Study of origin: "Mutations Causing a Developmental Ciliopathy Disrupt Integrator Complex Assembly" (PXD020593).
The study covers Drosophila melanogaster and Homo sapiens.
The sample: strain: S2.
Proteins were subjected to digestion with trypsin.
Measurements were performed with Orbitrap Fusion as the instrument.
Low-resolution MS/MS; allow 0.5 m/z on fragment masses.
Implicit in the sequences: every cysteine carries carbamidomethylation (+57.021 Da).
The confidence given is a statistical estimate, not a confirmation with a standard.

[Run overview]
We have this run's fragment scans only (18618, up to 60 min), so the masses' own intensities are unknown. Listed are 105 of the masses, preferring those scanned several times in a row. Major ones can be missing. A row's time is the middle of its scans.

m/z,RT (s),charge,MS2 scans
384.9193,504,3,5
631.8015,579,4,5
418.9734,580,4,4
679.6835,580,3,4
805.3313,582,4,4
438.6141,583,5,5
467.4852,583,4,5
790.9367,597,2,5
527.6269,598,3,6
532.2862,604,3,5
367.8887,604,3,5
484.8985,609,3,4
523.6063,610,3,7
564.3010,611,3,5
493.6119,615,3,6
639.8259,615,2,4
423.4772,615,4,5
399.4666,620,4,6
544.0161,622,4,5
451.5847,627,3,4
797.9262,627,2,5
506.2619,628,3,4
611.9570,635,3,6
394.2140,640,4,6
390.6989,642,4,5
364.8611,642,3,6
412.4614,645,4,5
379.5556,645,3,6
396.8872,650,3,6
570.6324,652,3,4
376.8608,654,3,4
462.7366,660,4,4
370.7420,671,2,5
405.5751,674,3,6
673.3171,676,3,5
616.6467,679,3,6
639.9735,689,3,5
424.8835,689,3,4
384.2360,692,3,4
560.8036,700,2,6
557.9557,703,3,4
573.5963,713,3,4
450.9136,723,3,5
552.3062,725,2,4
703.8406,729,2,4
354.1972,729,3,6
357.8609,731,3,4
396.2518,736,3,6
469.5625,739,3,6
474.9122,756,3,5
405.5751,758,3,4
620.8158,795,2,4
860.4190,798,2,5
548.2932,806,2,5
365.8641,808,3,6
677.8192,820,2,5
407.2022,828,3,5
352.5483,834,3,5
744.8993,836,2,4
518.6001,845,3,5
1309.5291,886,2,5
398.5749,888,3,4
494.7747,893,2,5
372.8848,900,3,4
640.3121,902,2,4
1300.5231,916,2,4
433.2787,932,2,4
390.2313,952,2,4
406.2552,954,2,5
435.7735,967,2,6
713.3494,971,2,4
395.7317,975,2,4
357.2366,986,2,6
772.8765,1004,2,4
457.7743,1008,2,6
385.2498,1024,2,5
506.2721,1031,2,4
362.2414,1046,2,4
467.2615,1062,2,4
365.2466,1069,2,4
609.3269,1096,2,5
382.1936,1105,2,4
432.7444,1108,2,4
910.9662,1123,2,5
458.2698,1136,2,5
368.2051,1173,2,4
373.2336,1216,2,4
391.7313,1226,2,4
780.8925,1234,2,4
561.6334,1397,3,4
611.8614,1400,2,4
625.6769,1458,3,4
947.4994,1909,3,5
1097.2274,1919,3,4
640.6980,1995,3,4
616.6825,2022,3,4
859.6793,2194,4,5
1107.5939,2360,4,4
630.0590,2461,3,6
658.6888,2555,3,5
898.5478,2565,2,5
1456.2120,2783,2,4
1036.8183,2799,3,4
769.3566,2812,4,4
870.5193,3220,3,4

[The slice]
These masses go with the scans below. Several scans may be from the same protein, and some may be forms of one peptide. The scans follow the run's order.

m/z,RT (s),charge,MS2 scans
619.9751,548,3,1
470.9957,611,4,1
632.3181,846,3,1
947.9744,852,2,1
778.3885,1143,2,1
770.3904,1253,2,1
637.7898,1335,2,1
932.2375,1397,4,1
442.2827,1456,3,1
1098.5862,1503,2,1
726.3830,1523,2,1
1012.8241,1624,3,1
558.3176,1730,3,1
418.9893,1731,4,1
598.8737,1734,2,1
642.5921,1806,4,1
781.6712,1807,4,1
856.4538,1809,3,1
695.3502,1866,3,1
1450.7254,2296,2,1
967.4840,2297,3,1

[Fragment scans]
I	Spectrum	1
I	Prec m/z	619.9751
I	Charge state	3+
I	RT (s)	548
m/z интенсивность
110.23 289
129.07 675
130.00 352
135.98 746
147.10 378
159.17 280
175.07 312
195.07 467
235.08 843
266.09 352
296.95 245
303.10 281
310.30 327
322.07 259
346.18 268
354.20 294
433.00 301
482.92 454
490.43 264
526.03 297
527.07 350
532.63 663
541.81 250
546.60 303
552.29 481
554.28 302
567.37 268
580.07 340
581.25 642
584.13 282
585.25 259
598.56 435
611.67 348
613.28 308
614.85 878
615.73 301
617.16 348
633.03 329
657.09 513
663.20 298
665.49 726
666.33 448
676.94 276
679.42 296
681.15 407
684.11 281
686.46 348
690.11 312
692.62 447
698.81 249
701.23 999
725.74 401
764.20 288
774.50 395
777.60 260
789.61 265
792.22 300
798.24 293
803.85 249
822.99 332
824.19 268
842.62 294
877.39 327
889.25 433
Fragment ions:
* 147.10 = y1
* 526.03 = y5
* 663.20 = y6
* 877.39 = y8
* 617.16 = y11++
* 701.23 = y13++
* 798.24 = y15++
* 598.56 = b11++
* 129.07 = y1-H2O
* 789.61 = y15-H2O++
* 235.08 = a2 or y4++
* 764.20 = y7 or b14++
* 110.23 = H immonium
* 135.98 = Y immonium
Match: YVGHAPNQNLTHGHNAK
P(correct): 0.99
Source protein: Paired amphipathic helix protein Sin3a (Sin3A, A0A0B4K765)

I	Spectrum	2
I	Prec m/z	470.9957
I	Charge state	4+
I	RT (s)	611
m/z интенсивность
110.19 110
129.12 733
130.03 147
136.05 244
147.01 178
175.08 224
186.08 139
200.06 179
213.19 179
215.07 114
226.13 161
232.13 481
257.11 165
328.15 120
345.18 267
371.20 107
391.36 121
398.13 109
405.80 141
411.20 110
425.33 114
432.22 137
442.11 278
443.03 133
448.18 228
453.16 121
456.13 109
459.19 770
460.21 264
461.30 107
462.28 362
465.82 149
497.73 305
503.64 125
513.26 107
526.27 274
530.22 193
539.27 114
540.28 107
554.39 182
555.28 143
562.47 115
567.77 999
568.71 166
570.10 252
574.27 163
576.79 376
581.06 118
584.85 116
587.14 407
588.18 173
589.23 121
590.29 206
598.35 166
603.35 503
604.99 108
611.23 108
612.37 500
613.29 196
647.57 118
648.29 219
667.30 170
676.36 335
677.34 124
Fragment ions:
* 175.08 = y1
* 232.13 = y2
* 345.18 = y3
* 459.19 = y4
* 530.22 = y5
* 587.14 = y6
* 604.99 = y13++
* 129.12 = b2
* 186.08 = b3
* 405.80 = b9++
* 462.28 = b10++
* 497.73 = b11++
* 526.27 = b12++
* 576.79 = b13++
* 612.37 = b14++
* 676.36 = b16++
* 215.07 = y2-NH3
* 567.77 = b13-H2O++
* 603.35 = b14-H2O++
* 513.26 = y5-NH3 or b18+++
* 460.21 = y4 13C
* 588.18 = y6 13C
Match: GAGVGGHHHLAGTAAGANIGR
P(correct): 0.99
Source protein: Paired amphipathic helix protein Sin3a (Sin3A, A0A0B4K765)

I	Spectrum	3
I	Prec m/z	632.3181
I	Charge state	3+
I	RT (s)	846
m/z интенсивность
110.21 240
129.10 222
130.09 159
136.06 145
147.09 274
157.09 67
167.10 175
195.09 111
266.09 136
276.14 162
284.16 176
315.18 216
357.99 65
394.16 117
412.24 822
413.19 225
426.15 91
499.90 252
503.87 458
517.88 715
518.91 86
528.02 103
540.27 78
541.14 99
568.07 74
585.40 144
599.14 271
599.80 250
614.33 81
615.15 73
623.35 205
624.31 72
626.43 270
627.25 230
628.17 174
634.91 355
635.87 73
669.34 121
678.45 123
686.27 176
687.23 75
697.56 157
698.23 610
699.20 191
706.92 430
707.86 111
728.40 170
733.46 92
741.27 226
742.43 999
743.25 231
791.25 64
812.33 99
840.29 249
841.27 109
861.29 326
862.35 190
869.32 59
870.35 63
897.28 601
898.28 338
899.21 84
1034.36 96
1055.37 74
Fragment ions:
* 147.09 = y1
* 315.18 = y3
* 412.24 = y4
* 540.27 = y6
* 698.23 = y8
* 861.29 = y9
* 499.90 = y10++
* 1055.37 = y11
* 870.35 = y18++
* 426.15 = b4
* 541.14 = b5
* 741.27 = b7
* 840.29 = b8
* 897.28 = b9
* 1034.36 = b10
* 517.88 = b10++
* 599.14 = b11++
* 678.45 = b13++
* 706.92 = b14++
* 742.43 = b15++
* 791.25 = b16++
* 733.46 = b15-H2O++
* 129.10 = a1 or y1-H2O
* 812.33 = a8 or y17-H2O++
* 136.06 = Y immonium
* 413.19 = y4 13C
* 699.20 = y8 13C
* 841.27 = b8 13C
* 862.35 = y9 13C
* 898.28 = b9 13C
Match: RPGDDSLVGHYASGAPPAK
P(correct): 0.99
Source protein: Paired amphipathic helix protein Sin3a (Sin3A, A0A0B4K765)

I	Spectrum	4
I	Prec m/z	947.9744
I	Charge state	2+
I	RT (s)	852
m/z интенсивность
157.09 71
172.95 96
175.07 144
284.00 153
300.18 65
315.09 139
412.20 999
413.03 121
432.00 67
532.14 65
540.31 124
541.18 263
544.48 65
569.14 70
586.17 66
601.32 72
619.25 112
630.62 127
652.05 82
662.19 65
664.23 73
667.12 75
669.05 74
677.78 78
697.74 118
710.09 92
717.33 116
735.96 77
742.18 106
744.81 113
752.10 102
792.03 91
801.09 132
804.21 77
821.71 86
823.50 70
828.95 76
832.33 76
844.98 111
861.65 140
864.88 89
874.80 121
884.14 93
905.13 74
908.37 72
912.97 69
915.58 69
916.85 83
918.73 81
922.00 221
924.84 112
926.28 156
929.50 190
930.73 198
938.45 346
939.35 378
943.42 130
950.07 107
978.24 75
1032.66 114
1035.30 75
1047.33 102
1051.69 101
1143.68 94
The same neutral mass as scan 3, in a different charge state and at about the same time. The peaks in common include that scan's b5, y3, y4 and y6.
Fragment ions:
* 315.09 = y3
* 412.20 = y4
* 540.31 = y6
* 677.78 = y14++
* 541.18 = b5
* 939.35 = prec-H2O++
* 413.03 = y4 13C
Match: RPGDDSLVGHYASGAPPAK
P(correct): 0.90
Source protein: Paired amphipathic helix protein Sin3a (Sin3A, A0A0B4K765)

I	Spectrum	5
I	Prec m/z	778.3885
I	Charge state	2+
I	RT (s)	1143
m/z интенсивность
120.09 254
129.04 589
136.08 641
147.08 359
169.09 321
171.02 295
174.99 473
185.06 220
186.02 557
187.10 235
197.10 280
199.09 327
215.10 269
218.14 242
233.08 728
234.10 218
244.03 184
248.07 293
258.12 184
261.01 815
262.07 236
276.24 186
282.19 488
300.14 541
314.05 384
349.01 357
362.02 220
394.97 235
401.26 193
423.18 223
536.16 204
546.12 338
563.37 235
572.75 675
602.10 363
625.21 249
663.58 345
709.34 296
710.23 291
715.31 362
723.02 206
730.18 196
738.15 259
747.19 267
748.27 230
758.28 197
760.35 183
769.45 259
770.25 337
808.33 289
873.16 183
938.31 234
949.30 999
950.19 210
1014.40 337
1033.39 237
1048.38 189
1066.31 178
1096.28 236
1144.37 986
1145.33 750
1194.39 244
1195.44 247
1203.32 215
Fragment ions:
* 147.08 = y1
* 218.14 = y2
* 546.12 = y5
* 709.34 = y6
* 808.33 = y7
* 1194.39 = y10
* 261.01 = b2
* 362.02 = b3
* 129.04 = y1-H2O
* 1048.38 = y9-NH3
* 602.10 = b5-NH3
* 730.18 = b6-H2O
* 120.09 = a1
* 233.08 = a2
* 769.45 = prec-H2O++
* 136.08 = Y immonium
Match: M[Oxidation]LTEQEVYTQVAK
P(correct): 0.99
Source protein: Paired amphipathic helix protein Sin3a (Sin3A, A0A0B4K765)

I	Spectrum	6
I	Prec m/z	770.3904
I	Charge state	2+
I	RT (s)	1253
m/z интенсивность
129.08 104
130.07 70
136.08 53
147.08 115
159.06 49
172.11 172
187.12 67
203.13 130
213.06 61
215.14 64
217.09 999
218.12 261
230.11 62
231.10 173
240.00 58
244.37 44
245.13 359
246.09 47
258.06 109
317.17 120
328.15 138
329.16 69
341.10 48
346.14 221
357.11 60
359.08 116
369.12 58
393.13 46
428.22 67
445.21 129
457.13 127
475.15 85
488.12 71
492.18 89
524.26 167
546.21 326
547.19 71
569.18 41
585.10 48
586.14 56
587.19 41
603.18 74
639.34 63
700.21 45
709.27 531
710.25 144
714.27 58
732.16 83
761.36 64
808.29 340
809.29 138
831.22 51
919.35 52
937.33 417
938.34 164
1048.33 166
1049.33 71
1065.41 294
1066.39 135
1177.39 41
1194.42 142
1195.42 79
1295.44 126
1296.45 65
Against scan 5, the neutral mass is about 16.00 Da lighter. Shared peaks include that scan's y1, y5, y6, y7 and y10. Moved by the same mass: that scan's b2 to 245.13, b3 to 346.14.
Fragment ions:
* 147.08 = y1
* 317.17 = y3
* 445.21 = y4
* 546.21 = y5
* 709.27 = y6
* 808.29 = y7
* 937.33 = y8
* 1065.41 = y9
* 1194.42 = y10
* 1295.44 = y11
* 245.13 = b2
* 346.14 = b3
* 475.15 = b4
* 603.18 = b5
* 732.16 = b6
* 831.22 = b7
* 129.08 = y1-H2O
* 428.22 = y4-NH3
* 919.35 = y8-H2O
* 1048.33 = y9-NH3
* 524.26 = y9-H2O++
* 1177.39 = y10-NH3
* 328.15 = b3-H2O
* 457.13 = b4-H2O
* 585.10 = b5-H2O
* 586.14 = b5-NH3
* 714.27 = b6-H2O
* 217.09 = a2
* 761.36 = prec-H2O++
* 136.08 = Y immonium
* 547.19 = y5 13C
* 710.25 = y6 13C
* 809.29 = y7 13C
* 938.34 = y8 13C
* 1049.33 = y9-NH3 13C
* 1066.39 = y9 13C
* 1296.45 = y11 13C
Match: MLTEQEVYTQVAK
P(correct): 0.99
Source protein: Paired amphipathic helix protein Sin3a (Sin3A, A0A0B4K765)

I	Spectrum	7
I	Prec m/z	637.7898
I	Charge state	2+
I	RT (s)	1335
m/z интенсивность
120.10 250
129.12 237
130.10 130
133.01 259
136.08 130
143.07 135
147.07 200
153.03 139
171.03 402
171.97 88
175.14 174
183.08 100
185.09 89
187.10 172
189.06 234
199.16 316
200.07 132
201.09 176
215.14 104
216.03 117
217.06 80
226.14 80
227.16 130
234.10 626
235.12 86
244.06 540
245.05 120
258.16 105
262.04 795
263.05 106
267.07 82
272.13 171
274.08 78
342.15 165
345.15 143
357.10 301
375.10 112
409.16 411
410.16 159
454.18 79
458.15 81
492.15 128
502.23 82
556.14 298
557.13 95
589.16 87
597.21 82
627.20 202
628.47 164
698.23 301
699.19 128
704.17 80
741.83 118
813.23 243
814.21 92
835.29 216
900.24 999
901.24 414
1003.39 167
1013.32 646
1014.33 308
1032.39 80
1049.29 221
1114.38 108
Fragment ions:
* 147.07 = y1
* 262.04 = y2
* 409.16 = y3
* 556.14 = y4
* 627.20 = y5
* 698.23 = y6
* 813.23 = y7
* 900.24 = y8
* 1114.38 = y10
* 375.10 = b3
* 357.10 = b3-H2O
* 133.01 = a1
* 234.10 = a2
* 244.06 = b2-H2O or y2-H2O
* 1013.32 = y9 or b9
* 120.10 = F immonium
* 410.16 = y3 13C
* 557.13 = y4 13C
* 699.19 = y6 13C
* 814.21 = y7 13C
* 901.24 = y8 13C
Match: CTISDAAFFDK
P(correct): 0.99
Source protein: Paired amphipathic helix protein Sin3a (Sin3A, A0A0B4K765)

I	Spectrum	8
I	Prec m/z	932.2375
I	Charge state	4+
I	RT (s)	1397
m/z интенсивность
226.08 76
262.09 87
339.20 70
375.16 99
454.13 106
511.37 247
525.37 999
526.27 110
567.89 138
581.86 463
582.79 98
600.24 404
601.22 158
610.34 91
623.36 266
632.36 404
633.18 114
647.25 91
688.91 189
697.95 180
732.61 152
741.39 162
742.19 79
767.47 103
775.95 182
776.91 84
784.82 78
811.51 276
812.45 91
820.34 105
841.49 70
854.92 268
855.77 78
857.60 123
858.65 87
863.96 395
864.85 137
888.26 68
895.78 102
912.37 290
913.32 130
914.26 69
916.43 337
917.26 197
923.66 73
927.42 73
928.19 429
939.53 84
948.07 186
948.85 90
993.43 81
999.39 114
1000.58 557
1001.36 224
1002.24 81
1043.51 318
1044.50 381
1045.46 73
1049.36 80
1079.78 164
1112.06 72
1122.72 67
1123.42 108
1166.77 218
Fragment ions:
* 262.09 = y2
* 375.16 = y3
* 600.24 = y5
* 1043.51 = y10
* 647.25 = y12++
* 916.43 = y18++
* 1000.58 = y20++
* 1044.50 = y21++
* 1079.78 = y22++
* 1123.42 = y23++
* 1166.77 = y24++
* 841.49 = b9
* 1049.36 = b11
* 525.37 = b11++
* 581.86 = b12++
* 697.95 = b14++
* 741.39 = b15++
* 784.82 = b16++
* 820.34 = b17++
* 863.96 = b18++
* 948.07 = b20++
* 1112.06 = b24++
* 857.60 = b27+++
* 226.08 = a2
* 623.36 = b6-NH3 or b13-H2O++
* 632.36 = b13++ or b20+++
* 912.37 = b10 or b19++
* 601.22 = y5 13C
Match: RPTATLSGGAHITMSSASPAPSGSPLHLGATTLPQIDK
P(correct): 0.99
Source protein: Paired amphipathic helix protein Sin3a (Sin3A, A0A0B4K765)

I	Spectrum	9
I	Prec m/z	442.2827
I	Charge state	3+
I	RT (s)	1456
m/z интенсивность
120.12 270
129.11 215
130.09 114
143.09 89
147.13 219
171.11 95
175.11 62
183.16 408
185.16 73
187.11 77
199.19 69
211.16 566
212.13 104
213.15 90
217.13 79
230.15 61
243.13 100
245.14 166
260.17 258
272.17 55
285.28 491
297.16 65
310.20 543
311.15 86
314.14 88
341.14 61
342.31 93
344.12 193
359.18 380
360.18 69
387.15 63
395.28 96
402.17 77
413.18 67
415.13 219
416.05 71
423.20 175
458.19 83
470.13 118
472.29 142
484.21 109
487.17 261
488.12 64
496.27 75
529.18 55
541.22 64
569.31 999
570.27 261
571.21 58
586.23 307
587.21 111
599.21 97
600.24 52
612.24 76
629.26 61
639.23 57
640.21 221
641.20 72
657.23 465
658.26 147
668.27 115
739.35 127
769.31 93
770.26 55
Fragment ions:
* 147.13 = y1
* 260.17 = y2
* 359.18 = y3
* 472.29 = y4
* 569.31 = y5
* 285.28 = y5++
* 668.27 = y6
* 487.17 = b4
* 586.23 = b5
* 657.23 = b6
* 341.14 = y3-H2O
* 470.13 = b4-NH3
* 639.23 = b6-H2O
* 243.13 = b2 or y2-NH3
* 484.21 = b9++ or y9-H2O++
* 739.35 = y7 or b7-NH3
* 120.12 = F immonium
* 360.18 = y3 13C
* 488.12 = b4 13C
* 570.27 = y5 13C
* 587.21 = b5 13C
* 658.26 = b6 13C
Match: KNPFVAVPIVLK
P(correct): 0.99
Source protein: Paired amphipathic helix protein Sin3a (Sin3A, A0A0B4K765)

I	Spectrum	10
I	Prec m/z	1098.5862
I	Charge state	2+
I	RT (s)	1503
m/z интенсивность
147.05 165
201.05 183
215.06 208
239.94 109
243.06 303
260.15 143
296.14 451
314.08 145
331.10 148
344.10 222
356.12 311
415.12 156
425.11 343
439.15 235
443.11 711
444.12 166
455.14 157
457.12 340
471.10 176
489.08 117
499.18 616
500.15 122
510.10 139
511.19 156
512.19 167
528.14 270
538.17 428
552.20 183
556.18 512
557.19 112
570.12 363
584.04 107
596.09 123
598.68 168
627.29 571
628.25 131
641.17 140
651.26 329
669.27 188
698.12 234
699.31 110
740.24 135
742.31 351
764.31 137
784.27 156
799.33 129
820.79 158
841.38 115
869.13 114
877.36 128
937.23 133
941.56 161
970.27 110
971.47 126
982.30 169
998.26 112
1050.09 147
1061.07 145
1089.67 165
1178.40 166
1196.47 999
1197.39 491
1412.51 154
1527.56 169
Fragment ions:
* 147.05 = y1
* 260.15 = y2
* 331.10 = y3
* 499.18 = y5
* 627.29 = y6
* 742.31 = y7
* 841.38 = y8
* 1196.47 = y11
* 598.68 = y11++
* 1412.51 = y13
* 1527.56 = y14
* 764.31 = y14++
* 820.79 = y15++
* 877.36 = y16++
* 201.05 = b2
* 314.08 = b3
* 443.11 = b4
* 556.18 = b5
* 669.27 = b6
* 784.27 = b7
* 243.06 = y2-NH3
* 296.14 = b3-H2O
* 425.11 = b4-H2O
* 538.17 = b5-H2O
* 651.26 = b6-H2O
* 982.30 = b9-H2O
* 415.12 = a4
* 528.14 = a5
* 1089.67 = prec-H2O++
* 444.12 = b4 13C
* 500.15 = y5 13C
* 557.19 = b5 13C
* 628.25 = y6 13C
* 1197.39 = y11 13C
Match: VTIELLDSEPEEVDKPAALK
P(correct): 0.99
Source protein: Paired amphipathic helix protein Sin3a (Sin3A, A0A0B4K765)

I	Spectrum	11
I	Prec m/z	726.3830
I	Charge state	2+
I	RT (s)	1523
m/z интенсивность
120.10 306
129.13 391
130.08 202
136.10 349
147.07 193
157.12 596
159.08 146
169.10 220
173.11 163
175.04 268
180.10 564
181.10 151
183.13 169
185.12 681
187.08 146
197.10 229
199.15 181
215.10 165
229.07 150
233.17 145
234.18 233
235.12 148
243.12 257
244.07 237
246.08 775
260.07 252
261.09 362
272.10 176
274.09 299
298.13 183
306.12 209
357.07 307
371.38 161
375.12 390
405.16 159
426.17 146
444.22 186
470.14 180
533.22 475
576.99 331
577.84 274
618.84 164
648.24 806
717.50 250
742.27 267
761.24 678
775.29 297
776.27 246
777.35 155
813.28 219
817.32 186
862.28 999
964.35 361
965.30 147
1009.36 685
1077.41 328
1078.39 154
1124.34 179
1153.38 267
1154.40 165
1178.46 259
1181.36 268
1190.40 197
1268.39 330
Fragment ions:
* 147.07 = y1
* 234.18 = y2
* 817.32 = y7
* 964.35 = y8
* 1077.41 = y9
* 1178.46 = y10
* 274.09 = b2
* 375.12 = b3
* 129.13 = y1-H2O
* 357.07 = b3-H2O
* 470.14 = b4-H2O
* 246.08 = a2
* 717.50 = prec-H2O++
* 120.10 = F immonium
* 965.30 = y8 13C
* 1078.39 = y9 13C
Match: CLTLFNQEIVSK
P(correct): 0.90
Source protein: Paired amphipathic helix protein Sin3a (Sin3A, A0A0B4K765)

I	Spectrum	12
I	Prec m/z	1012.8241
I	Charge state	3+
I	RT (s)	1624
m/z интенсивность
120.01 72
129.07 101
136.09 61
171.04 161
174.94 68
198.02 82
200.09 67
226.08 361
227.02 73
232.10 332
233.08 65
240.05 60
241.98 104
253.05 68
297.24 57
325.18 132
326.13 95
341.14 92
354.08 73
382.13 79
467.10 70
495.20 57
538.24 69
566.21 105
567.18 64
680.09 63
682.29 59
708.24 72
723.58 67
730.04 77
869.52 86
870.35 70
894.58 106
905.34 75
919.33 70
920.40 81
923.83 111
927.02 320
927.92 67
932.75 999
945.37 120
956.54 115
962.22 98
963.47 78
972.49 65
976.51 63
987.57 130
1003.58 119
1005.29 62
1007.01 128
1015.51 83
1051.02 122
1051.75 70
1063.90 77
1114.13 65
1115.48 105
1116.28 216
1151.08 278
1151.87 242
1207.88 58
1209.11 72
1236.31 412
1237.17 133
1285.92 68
Fragment ions:
* 174.94 = y1
* 232.10 = y2
* 962.22 = y9
* 905.34 = y16++
* 1051.02 = y18++
* 1115.48 = y19++
* 1151.08 = y20++
* 1236.31 = y22++
* 932.75 = y25+++
* 171.04 = b2
* 241.98 = b3
* 467.10 = b5
* 566.21 = b6
* 945.37 = y9-NH3
* 919.33 = b10-NH3
* 538.24 = a6
* 1007.01 = prec-H2O+++
* 120.01 = F immonium
* 136.09 = Y immonium
Match: LGAPQVGLAEQYAFNDRDEISTNISN[Deamidated]GR
P(correct): 0.85
Other contenders: LGAPQVGLAEQYAFNDRDEISTN[Deamidated]ISNGR (0.05)
Same sequence; the site is what is uncertain.
Source protein: Paired amphipathic helix protein Sin3a (Sin3A, A0A0B4K765)

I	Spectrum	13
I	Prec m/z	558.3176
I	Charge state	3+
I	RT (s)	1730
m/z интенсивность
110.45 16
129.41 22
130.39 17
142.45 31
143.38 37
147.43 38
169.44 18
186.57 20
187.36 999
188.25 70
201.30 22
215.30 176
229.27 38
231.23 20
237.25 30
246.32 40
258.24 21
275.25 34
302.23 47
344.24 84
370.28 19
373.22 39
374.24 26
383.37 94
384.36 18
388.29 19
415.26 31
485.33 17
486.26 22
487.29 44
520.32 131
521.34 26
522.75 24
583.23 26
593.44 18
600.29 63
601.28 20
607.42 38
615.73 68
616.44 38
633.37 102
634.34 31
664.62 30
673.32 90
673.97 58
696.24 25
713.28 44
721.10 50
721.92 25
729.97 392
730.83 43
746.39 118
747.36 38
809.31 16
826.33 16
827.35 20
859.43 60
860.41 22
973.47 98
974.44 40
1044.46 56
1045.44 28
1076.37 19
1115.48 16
Fragment ions:
* 246.32 = y2
* 383.37 = y3
* 520.32 = y4
* 633.37 = y5
* 746.39 = y6
* 859.43 = y7
* 973.47 = y8
* 522.75 = y9++
* 673.32 = y12++
* 729.97 = y13++
* 215.30 = b2
* 187.36 = a2
* 384.36 = y3 13C
* 521.34 = y4 13C
* 634.34 = y5 13C
* 747.36 = y6 13C
* 860.41 = y7 13C
* 974.44 = y8 13C
Match: TILDDAANLLIHHVK
P(correct): 0.99
Source protein: Paired amphipathic helix protein Sin3a (Sin3A, A0A0B4K765)

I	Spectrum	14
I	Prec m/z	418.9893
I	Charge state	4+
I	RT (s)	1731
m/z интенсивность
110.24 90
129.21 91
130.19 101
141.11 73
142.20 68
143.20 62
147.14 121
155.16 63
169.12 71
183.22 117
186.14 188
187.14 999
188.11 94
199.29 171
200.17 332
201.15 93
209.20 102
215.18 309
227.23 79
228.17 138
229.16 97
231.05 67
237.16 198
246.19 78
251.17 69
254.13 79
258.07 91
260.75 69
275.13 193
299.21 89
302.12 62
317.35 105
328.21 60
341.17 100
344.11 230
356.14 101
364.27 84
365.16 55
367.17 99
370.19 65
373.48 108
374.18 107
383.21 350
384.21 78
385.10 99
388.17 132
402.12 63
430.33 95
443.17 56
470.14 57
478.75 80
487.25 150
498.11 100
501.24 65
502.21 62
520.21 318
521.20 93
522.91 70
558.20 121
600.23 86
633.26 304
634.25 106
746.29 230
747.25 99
The same neutral mass as scan 13, in a different charge state and at about the same time. Recurring here: that scan's b2, y2, y3, y4, y5, y6 and y9++.
Fragment ions:
* 147.14 = y1
* 246.19 = y2
* 383.21 = y3
* 520.21 = y4
* 260.75 = y4++
* 633.26 = y5
* 317.35 = y5++
* 746.29 = y6
* 430.33 = y7++
* 487.25 = y8++
* 522.91 = y9++
* 215.18 = b2
* 328.21 = b3
* 443.17 = b4
* 558.20 = b5
* 187.14 = a2
* 384.21 = y3 13C
* 521.20 = y4 13C
* 634.25 = y5 13C
* 747.25 = y6 13C
Match: TILDDAANLLIHHVK
P(correct): 0.99
Source protein: Paired amphipathic helix protein Sin3a (Sin3A, A0A0B4K765)

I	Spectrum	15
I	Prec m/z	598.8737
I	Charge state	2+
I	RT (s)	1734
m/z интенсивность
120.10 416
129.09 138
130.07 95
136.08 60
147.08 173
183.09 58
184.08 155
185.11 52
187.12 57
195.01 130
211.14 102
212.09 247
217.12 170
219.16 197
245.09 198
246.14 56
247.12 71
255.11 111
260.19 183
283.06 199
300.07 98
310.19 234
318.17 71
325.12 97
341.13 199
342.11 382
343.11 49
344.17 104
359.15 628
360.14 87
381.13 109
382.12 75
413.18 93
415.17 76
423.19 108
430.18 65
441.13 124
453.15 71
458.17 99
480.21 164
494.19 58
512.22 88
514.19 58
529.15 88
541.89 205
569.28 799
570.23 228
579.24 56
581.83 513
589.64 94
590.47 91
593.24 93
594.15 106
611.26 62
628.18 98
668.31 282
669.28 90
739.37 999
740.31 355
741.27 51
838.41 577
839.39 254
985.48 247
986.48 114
Compared with scan 9, this peptide measures about 128.09 Da lighter. The peaks in common include that scan's y1, y2, y5 and y6. Moved by the same mass: that scan's b5 to 458.17 (b4 here), b6 to 529.15 (b5 here).
Fragment ions:
* 147.08 = y1
* 260.19 = y2
* 569.28 = y5
* 668.31 = y6
* 739.37 = y7
* 985.48 = y9
* 541.89 = y10++
* 212.09 = b2
* 458.17 = b4
* 529.15 = b5
* 628.18 = b6
* 129.09 = y1-H2O
* 195.01 = b2-NH3
* 441.13 = b4-NH3
* 512.22 = b5-NH3
* 611.26 = b6-NH3
* 184.08 = a2
* 430.18 = a4
* 341.13 = b3-H2O or y3-H2O
* 342.11 = b3-NH3 or y3-NH3
* 359.15 = y3 or b3
* 838.41 = y8 or b8
* 589.64 = prec-H2O++
* 120.10 = F immonium
* 570.23 = y5 13C
* 669.28 = y6 13C
* 740.31 = y7 13C
* 986.48 = y9 13C
Match: NPFVAVPIVLK
P(correct): 0.99
Source protein: Paired amphipathic helix protein Sin3a (Sin3A, A0A0B4K765)

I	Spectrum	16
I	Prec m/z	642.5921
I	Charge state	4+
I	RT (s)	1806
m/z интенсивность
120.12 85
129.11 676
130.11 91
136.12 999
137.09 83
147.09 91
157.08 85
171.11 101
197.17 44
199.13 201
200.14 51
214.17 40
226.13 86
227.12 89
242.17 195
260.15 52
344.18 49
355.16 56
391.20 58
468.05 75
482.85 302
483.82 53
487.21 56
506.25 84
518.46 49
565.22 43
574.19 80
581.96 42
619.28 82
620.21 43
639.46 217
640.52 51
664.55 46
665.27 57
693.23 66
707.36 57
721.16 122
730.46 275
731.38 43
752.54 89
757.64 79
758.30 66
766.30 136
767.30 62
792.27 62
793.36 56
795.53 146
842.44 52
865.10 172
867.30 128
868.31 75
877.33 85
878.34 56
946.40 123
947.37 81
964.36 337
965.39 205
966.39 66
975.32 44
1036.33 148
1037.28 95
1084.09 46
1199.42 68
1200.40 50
Fragment ions:
* 147.09 = y1
* 260.15 = y2
* 391.20 = y3
* 506.25 = y4
* 619.28 = y5
* 766.30 = y6
* 867.30 = y7
* 964.36 = y8
* 482.85 = y8++
* 242.17 = b2
* 693.23 = b6
* 581.96 = b10++
* 639.46 = b11++
* 721.16 = b12++
* 129.11 = y1-H2O
* 946.40 = y8-H2O
* 214.17 = a2
* 120.12 = F immonium
* 136.12 = Y immonium
* 620.21 = y5 13C
* 767.30 = y6 13C
* 868.31 = y7 13C
* 947.37 = y8-H2O 13C
* 965.39 = y8 13C
Match: LKPKPEIQVEDYYPTFLDMLK
P(correct): 0.99
Source protein: Paired amphipathic helix protein Sin3a (Sin3A, A0A0B4K765)

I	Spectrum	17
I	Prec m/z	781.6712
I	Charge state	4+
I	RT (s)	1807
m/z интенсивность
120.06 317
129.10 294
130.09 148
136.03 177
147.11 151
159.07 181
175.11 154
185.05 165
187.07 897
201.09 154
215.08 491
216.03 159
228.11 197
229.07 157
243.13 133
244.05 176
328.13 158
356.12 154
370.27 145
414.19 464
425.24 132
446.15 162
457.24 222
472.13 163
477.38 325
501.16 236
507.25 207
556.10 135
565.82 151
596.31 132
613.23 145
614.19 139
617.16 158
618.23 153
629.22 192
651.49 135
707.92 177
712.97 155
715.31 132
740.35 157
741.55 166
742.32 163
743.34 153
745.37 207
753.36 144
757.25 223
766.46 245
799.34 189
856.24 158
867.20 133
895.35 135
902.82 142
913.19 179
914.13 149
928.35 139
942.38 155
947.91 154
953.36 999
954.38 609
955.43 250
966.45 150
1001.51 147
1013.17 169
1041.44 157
Fragment ions:
* 147.11 = y1
* 159.07 = y3++
* 414.19 = y4
* 501.16 = y5
* 629.22 = y6
* 757.25 = y7
* 856.24 = y8
* 953.36 = y9
* 477.38 = y9++
* 712.97 = y13++
* 215.08 = b2
* 707.92 = b15++
* 942.38 = b10-H2O
* 187.07 = a2
* 954.38 = y9 13C
Match: TISGTQTVATAVGNLATISQQQPVQQSPLGK
P(correct): 0.90
Source protein: Paired amphipathic helix protein Sin3a (Sin3A, A0A0B4K765)

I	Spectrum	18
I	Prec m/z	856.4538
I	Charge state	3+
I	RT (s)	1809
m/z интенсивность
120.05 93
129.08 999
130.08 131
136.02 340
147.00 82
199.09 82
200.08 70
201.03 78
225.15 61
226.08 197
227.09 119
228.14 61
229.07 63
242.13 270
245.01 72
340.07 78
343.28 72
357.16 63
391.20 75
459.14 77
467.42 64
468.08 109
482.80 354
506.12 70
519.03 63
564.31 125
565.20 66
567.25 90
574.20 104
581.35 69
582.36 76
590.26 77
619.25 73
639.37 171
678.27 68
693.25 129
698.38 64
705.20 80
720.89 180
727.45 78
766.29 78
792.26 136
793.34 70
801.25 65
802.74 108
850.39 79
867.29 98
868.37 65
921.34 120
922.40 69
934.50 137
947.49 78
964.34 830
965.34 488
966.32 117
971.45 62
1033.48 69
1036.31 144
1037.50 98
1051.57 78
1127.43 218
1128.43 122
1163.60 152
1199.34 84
The same neutral mass as scan 16, in a different charge state and at about the same time. Recurring here: scan 16's y1, y3, y4, y5, y6, y7, y8 and y8++.
Fragment ions:
* 147.00 = y1
* 391.20 = y3
* 506.12 = y4
* 619.25 = y5
* 766.29 = y6
* 867.29 = y7
* 964.34 = y8
* 482.80 = y8++
* 1127.43 = y9
* 1163.60 = y19++
* 242.13 = b2
* 564.31 = b5
* 693.25 = b6
* 934.50 = b8
* 468.08 = b8++
* 1033.48 = b9
* 639.37 = b11++
* 720.89 = b12++
* 802.74 = b13++
* 129.08 = y1-H2O
* 947.49 = y8-NH3
* 120.05 = F immonium
* 136.02 = Y immonium
* 868.37 = y7 13C
* 965.34 = y8 13C
* 1128.43 = y9 13C
Match: LKPKPEIQVEDYYPTFLDMLK
P(correct): 0.99
Source protein: Paired amphipathic helix protein Sin3a (Sin3A, A0A0B4K765)

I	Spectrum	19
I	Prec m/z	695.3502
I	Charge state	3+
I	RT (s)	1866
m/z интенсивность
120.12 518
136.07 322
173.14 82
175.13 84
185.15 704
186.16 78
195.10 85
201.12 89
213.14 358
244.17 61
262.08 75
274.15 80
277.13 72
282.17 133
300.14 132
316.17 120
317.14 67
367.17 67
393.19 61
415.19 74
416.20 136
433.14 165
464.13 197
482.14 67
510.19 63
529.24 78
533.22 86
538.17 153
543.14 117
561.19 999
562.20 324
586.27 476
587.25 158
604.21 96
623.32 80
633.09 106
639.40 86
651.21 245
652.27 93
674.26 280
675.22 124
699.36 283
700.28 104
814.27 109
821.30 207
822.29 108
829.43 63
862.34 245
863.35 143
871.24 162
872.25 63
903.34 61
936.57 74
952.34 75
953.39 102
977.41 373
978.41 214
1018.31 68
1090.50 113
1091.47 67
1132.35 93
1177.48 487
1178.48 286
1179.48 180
Fragment ions:
* 367.17 = y3
* 464.13 = y4
* 561.19 = y5
* 674.26 = y6
* 821.30 = y7
* 952.34 = y8
* 195.10 = b2
* 213.14 = b4++
* 538.17 = b5
* 651.21 = b6
* 814.27 = b7
* 871.24 = b8
* 1018.31 = b9
* 1132.35 = b10
* 543.14 = y5-H2O
* 936.57 = y16-H2O++
* 623.32 = b11-H2O++ or a6
* 120.12 = F immonium
* 136.07 = Y immonium
* 562.20 = y5 13C
* 652.27 = b6 13C
* 675.22 = y6 13C
* 822.29 = y7 13C
* 872.25 = b8 13C
Match: GHTELIYGFNMFLPPGYK
P(correct): 0.99
Source protein: Paired amphipathic helix protein Sin3a (Sin3A, A0A0B4K765)

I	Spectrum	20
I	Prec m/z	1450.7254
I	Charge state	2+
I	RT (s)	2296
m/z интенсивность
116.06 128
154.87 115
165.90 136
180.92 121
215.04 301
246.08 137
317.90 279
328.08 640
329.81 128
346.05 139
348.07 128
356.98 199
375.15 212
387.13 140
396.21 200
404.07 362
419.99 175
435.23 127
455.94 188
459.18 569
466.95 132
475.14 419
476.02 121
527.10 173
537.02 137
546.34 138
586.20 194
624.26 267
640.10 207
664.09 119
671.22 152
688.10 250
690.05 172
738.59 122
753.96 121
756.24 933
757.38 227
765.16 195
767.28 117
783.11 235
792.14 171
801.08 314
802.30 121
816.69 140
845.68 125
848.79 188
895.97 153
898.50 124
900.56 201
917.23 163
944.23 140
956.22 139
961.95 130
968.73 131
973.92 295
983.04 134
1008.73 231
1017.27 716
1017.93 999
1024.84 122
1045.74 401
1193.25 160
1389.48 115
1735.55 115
Fragment ions:
* 404.07 = y3
* 475.14 = y4
* 546.34 = y5
* 756.24 = y7
* 944.23 = y9
* 1017.93 = y21++
* 1045.74 = y22++
* 435.23 = b3
* 387.13 = y3-NH3
* 792.14 = b6-H2O
* 476.02 = y4 13C
* 757.38 = y7 13C
Match: WFTDFLGPPSGQPAGGLIDGMPLAATQR
P(correct): 0.90
Source protein: Paired amphipathic helix protein Sin3a (Sin3A, A0A0B4K765)

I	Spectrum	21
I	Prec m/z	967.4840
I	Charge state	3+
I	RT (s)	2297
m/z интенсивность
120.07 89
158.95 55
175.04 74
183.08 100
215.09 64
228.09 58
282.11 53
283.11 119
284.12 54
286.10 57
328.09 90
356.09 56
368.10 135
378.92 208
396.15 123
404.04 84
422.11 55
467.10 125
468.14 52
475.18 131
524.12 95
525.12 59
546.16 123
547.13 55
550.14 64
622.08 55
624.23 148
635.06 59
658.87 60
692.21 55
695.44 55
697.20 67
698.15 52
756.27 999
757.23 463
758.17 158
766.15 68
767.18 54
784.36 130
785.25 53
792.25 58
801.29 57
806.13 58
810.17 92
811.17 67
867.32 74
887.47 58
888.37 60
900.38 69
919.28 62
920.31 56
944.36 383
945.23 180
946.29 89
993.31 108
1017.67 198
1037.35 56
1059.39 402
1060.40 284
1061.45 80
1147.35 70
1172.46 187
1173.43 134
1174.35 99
Same neutral mass as scan 20, at another charge and at about the same time. Recurring here: that scan's y3, y4, y5, y7, y9 and y21++.
Fragment ions:
* 175.04 = y1
* 404.04 = y3
* 475.18 = y4
* 546.16 = y5
* 756.27 = y7
* 378.92 = y7++
* 887.47 = y8
* 944.36 = y9
* 1059.39 = y10
* 1172.46 = y11
* 784.36 = y16++
* 1017.67 = y21++
* 550.14 = b4
* 697.20 = b5
* 810.17 = b6
* 867.32 = b7
* 286.10 = y2-NH3
* 792.25 = b6-H2O
* 120.07 = F immonium
* 547.13 = y5 13C
* 757.23 = y7 13C
* 945.23 = y9 13C
* 1060.40 = y10 13C
* 1173.43 = y11 13C
Match: WFTDFLGPPSGQPAGGLIDGMPLAATQR
P(correct): 0.99
Source protein: Paired amphipathic helix protein Sin3a (Sin3A, A0A0B4K765)

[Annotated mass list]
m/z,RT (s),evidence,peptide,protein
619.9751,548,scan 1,YVGHAPNQNLTHGHNAK,Sin3A
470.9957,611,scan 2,GAGVGGHHHLAGTAAGANIGR,Sin3A
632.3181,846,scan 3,RPGDDSLVGHYASGAPPAK,Sin3A
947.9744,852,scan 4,RPGDDSLVGHYASGAPPAK,Sin3A
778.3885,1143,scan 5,M[Oxidation]LTEQEVYTQVAK,Sin3A
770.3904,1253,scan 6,MLTEQEVYTQVAK,Sin3A
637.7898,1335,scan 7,CTISDAAFFDK,Sin3A
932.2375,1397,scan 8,RPTATLSGGAHITMSSASPAPSGSPLHLGATTLPQIDK,Sin3A
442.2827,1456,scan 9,KNPFVAVPIVLK,Sin3A
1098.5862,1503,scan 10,VTIELLDSEPEEVDKPAALK,Sin3A
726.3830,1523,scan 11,CLTLFNQEIVSK,Sin3A
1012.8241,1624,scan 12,LGAPQVGLAEQYAFNDRDEISTNISN[Deamidated]GR (site uncertain),Sin3A
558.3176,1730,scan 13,TILDDAANLLIHHVK,Sin3A
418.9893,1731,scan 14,TILDDAANLLIHHVK,Sin3A
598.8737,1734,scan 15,NPFVAVPIVLK,Sin3A
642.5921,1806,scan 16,LKPKPEIQVEDYYPTFLDMLK,Sin3A
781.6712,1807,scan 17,TISGTQTVATAVGNLATISQQQPVQQSPLGK,Sin3A
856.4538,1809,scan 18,LKPKPEIQVEDYYPTFLDMLK,Sin3A
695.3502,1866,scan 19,GHTELIYGFNMFLPPGYK,Sin3A
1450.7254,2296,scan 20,WFTDFLGPPSGQPAGGLIDGMPLAATQR,Sin3A
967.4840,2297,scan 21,WFTDFLGPPSGQPAGGLIDGMPLAATQR,Sin3A

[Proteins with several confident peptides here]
- Scans 1, 2, 3, 4, 5, 6, 7, 8, 9, 10, 11, 12, 13, 14, 15, 16, 17, 18, 19, 20 and 21: 16 peptides of Paired amphipathic helix protein Sin3a (Sin3A, A0A0B4K765). These scans cover residues 208-238, 323-340, 617-629, 670-707, 769-789, 813-829, 881-899, 917-927, 944-955, 975-1002, 1173-1184, 1270-1284, 1553-1573, 1681-1700 and 1844-1871 of its 2066 residues.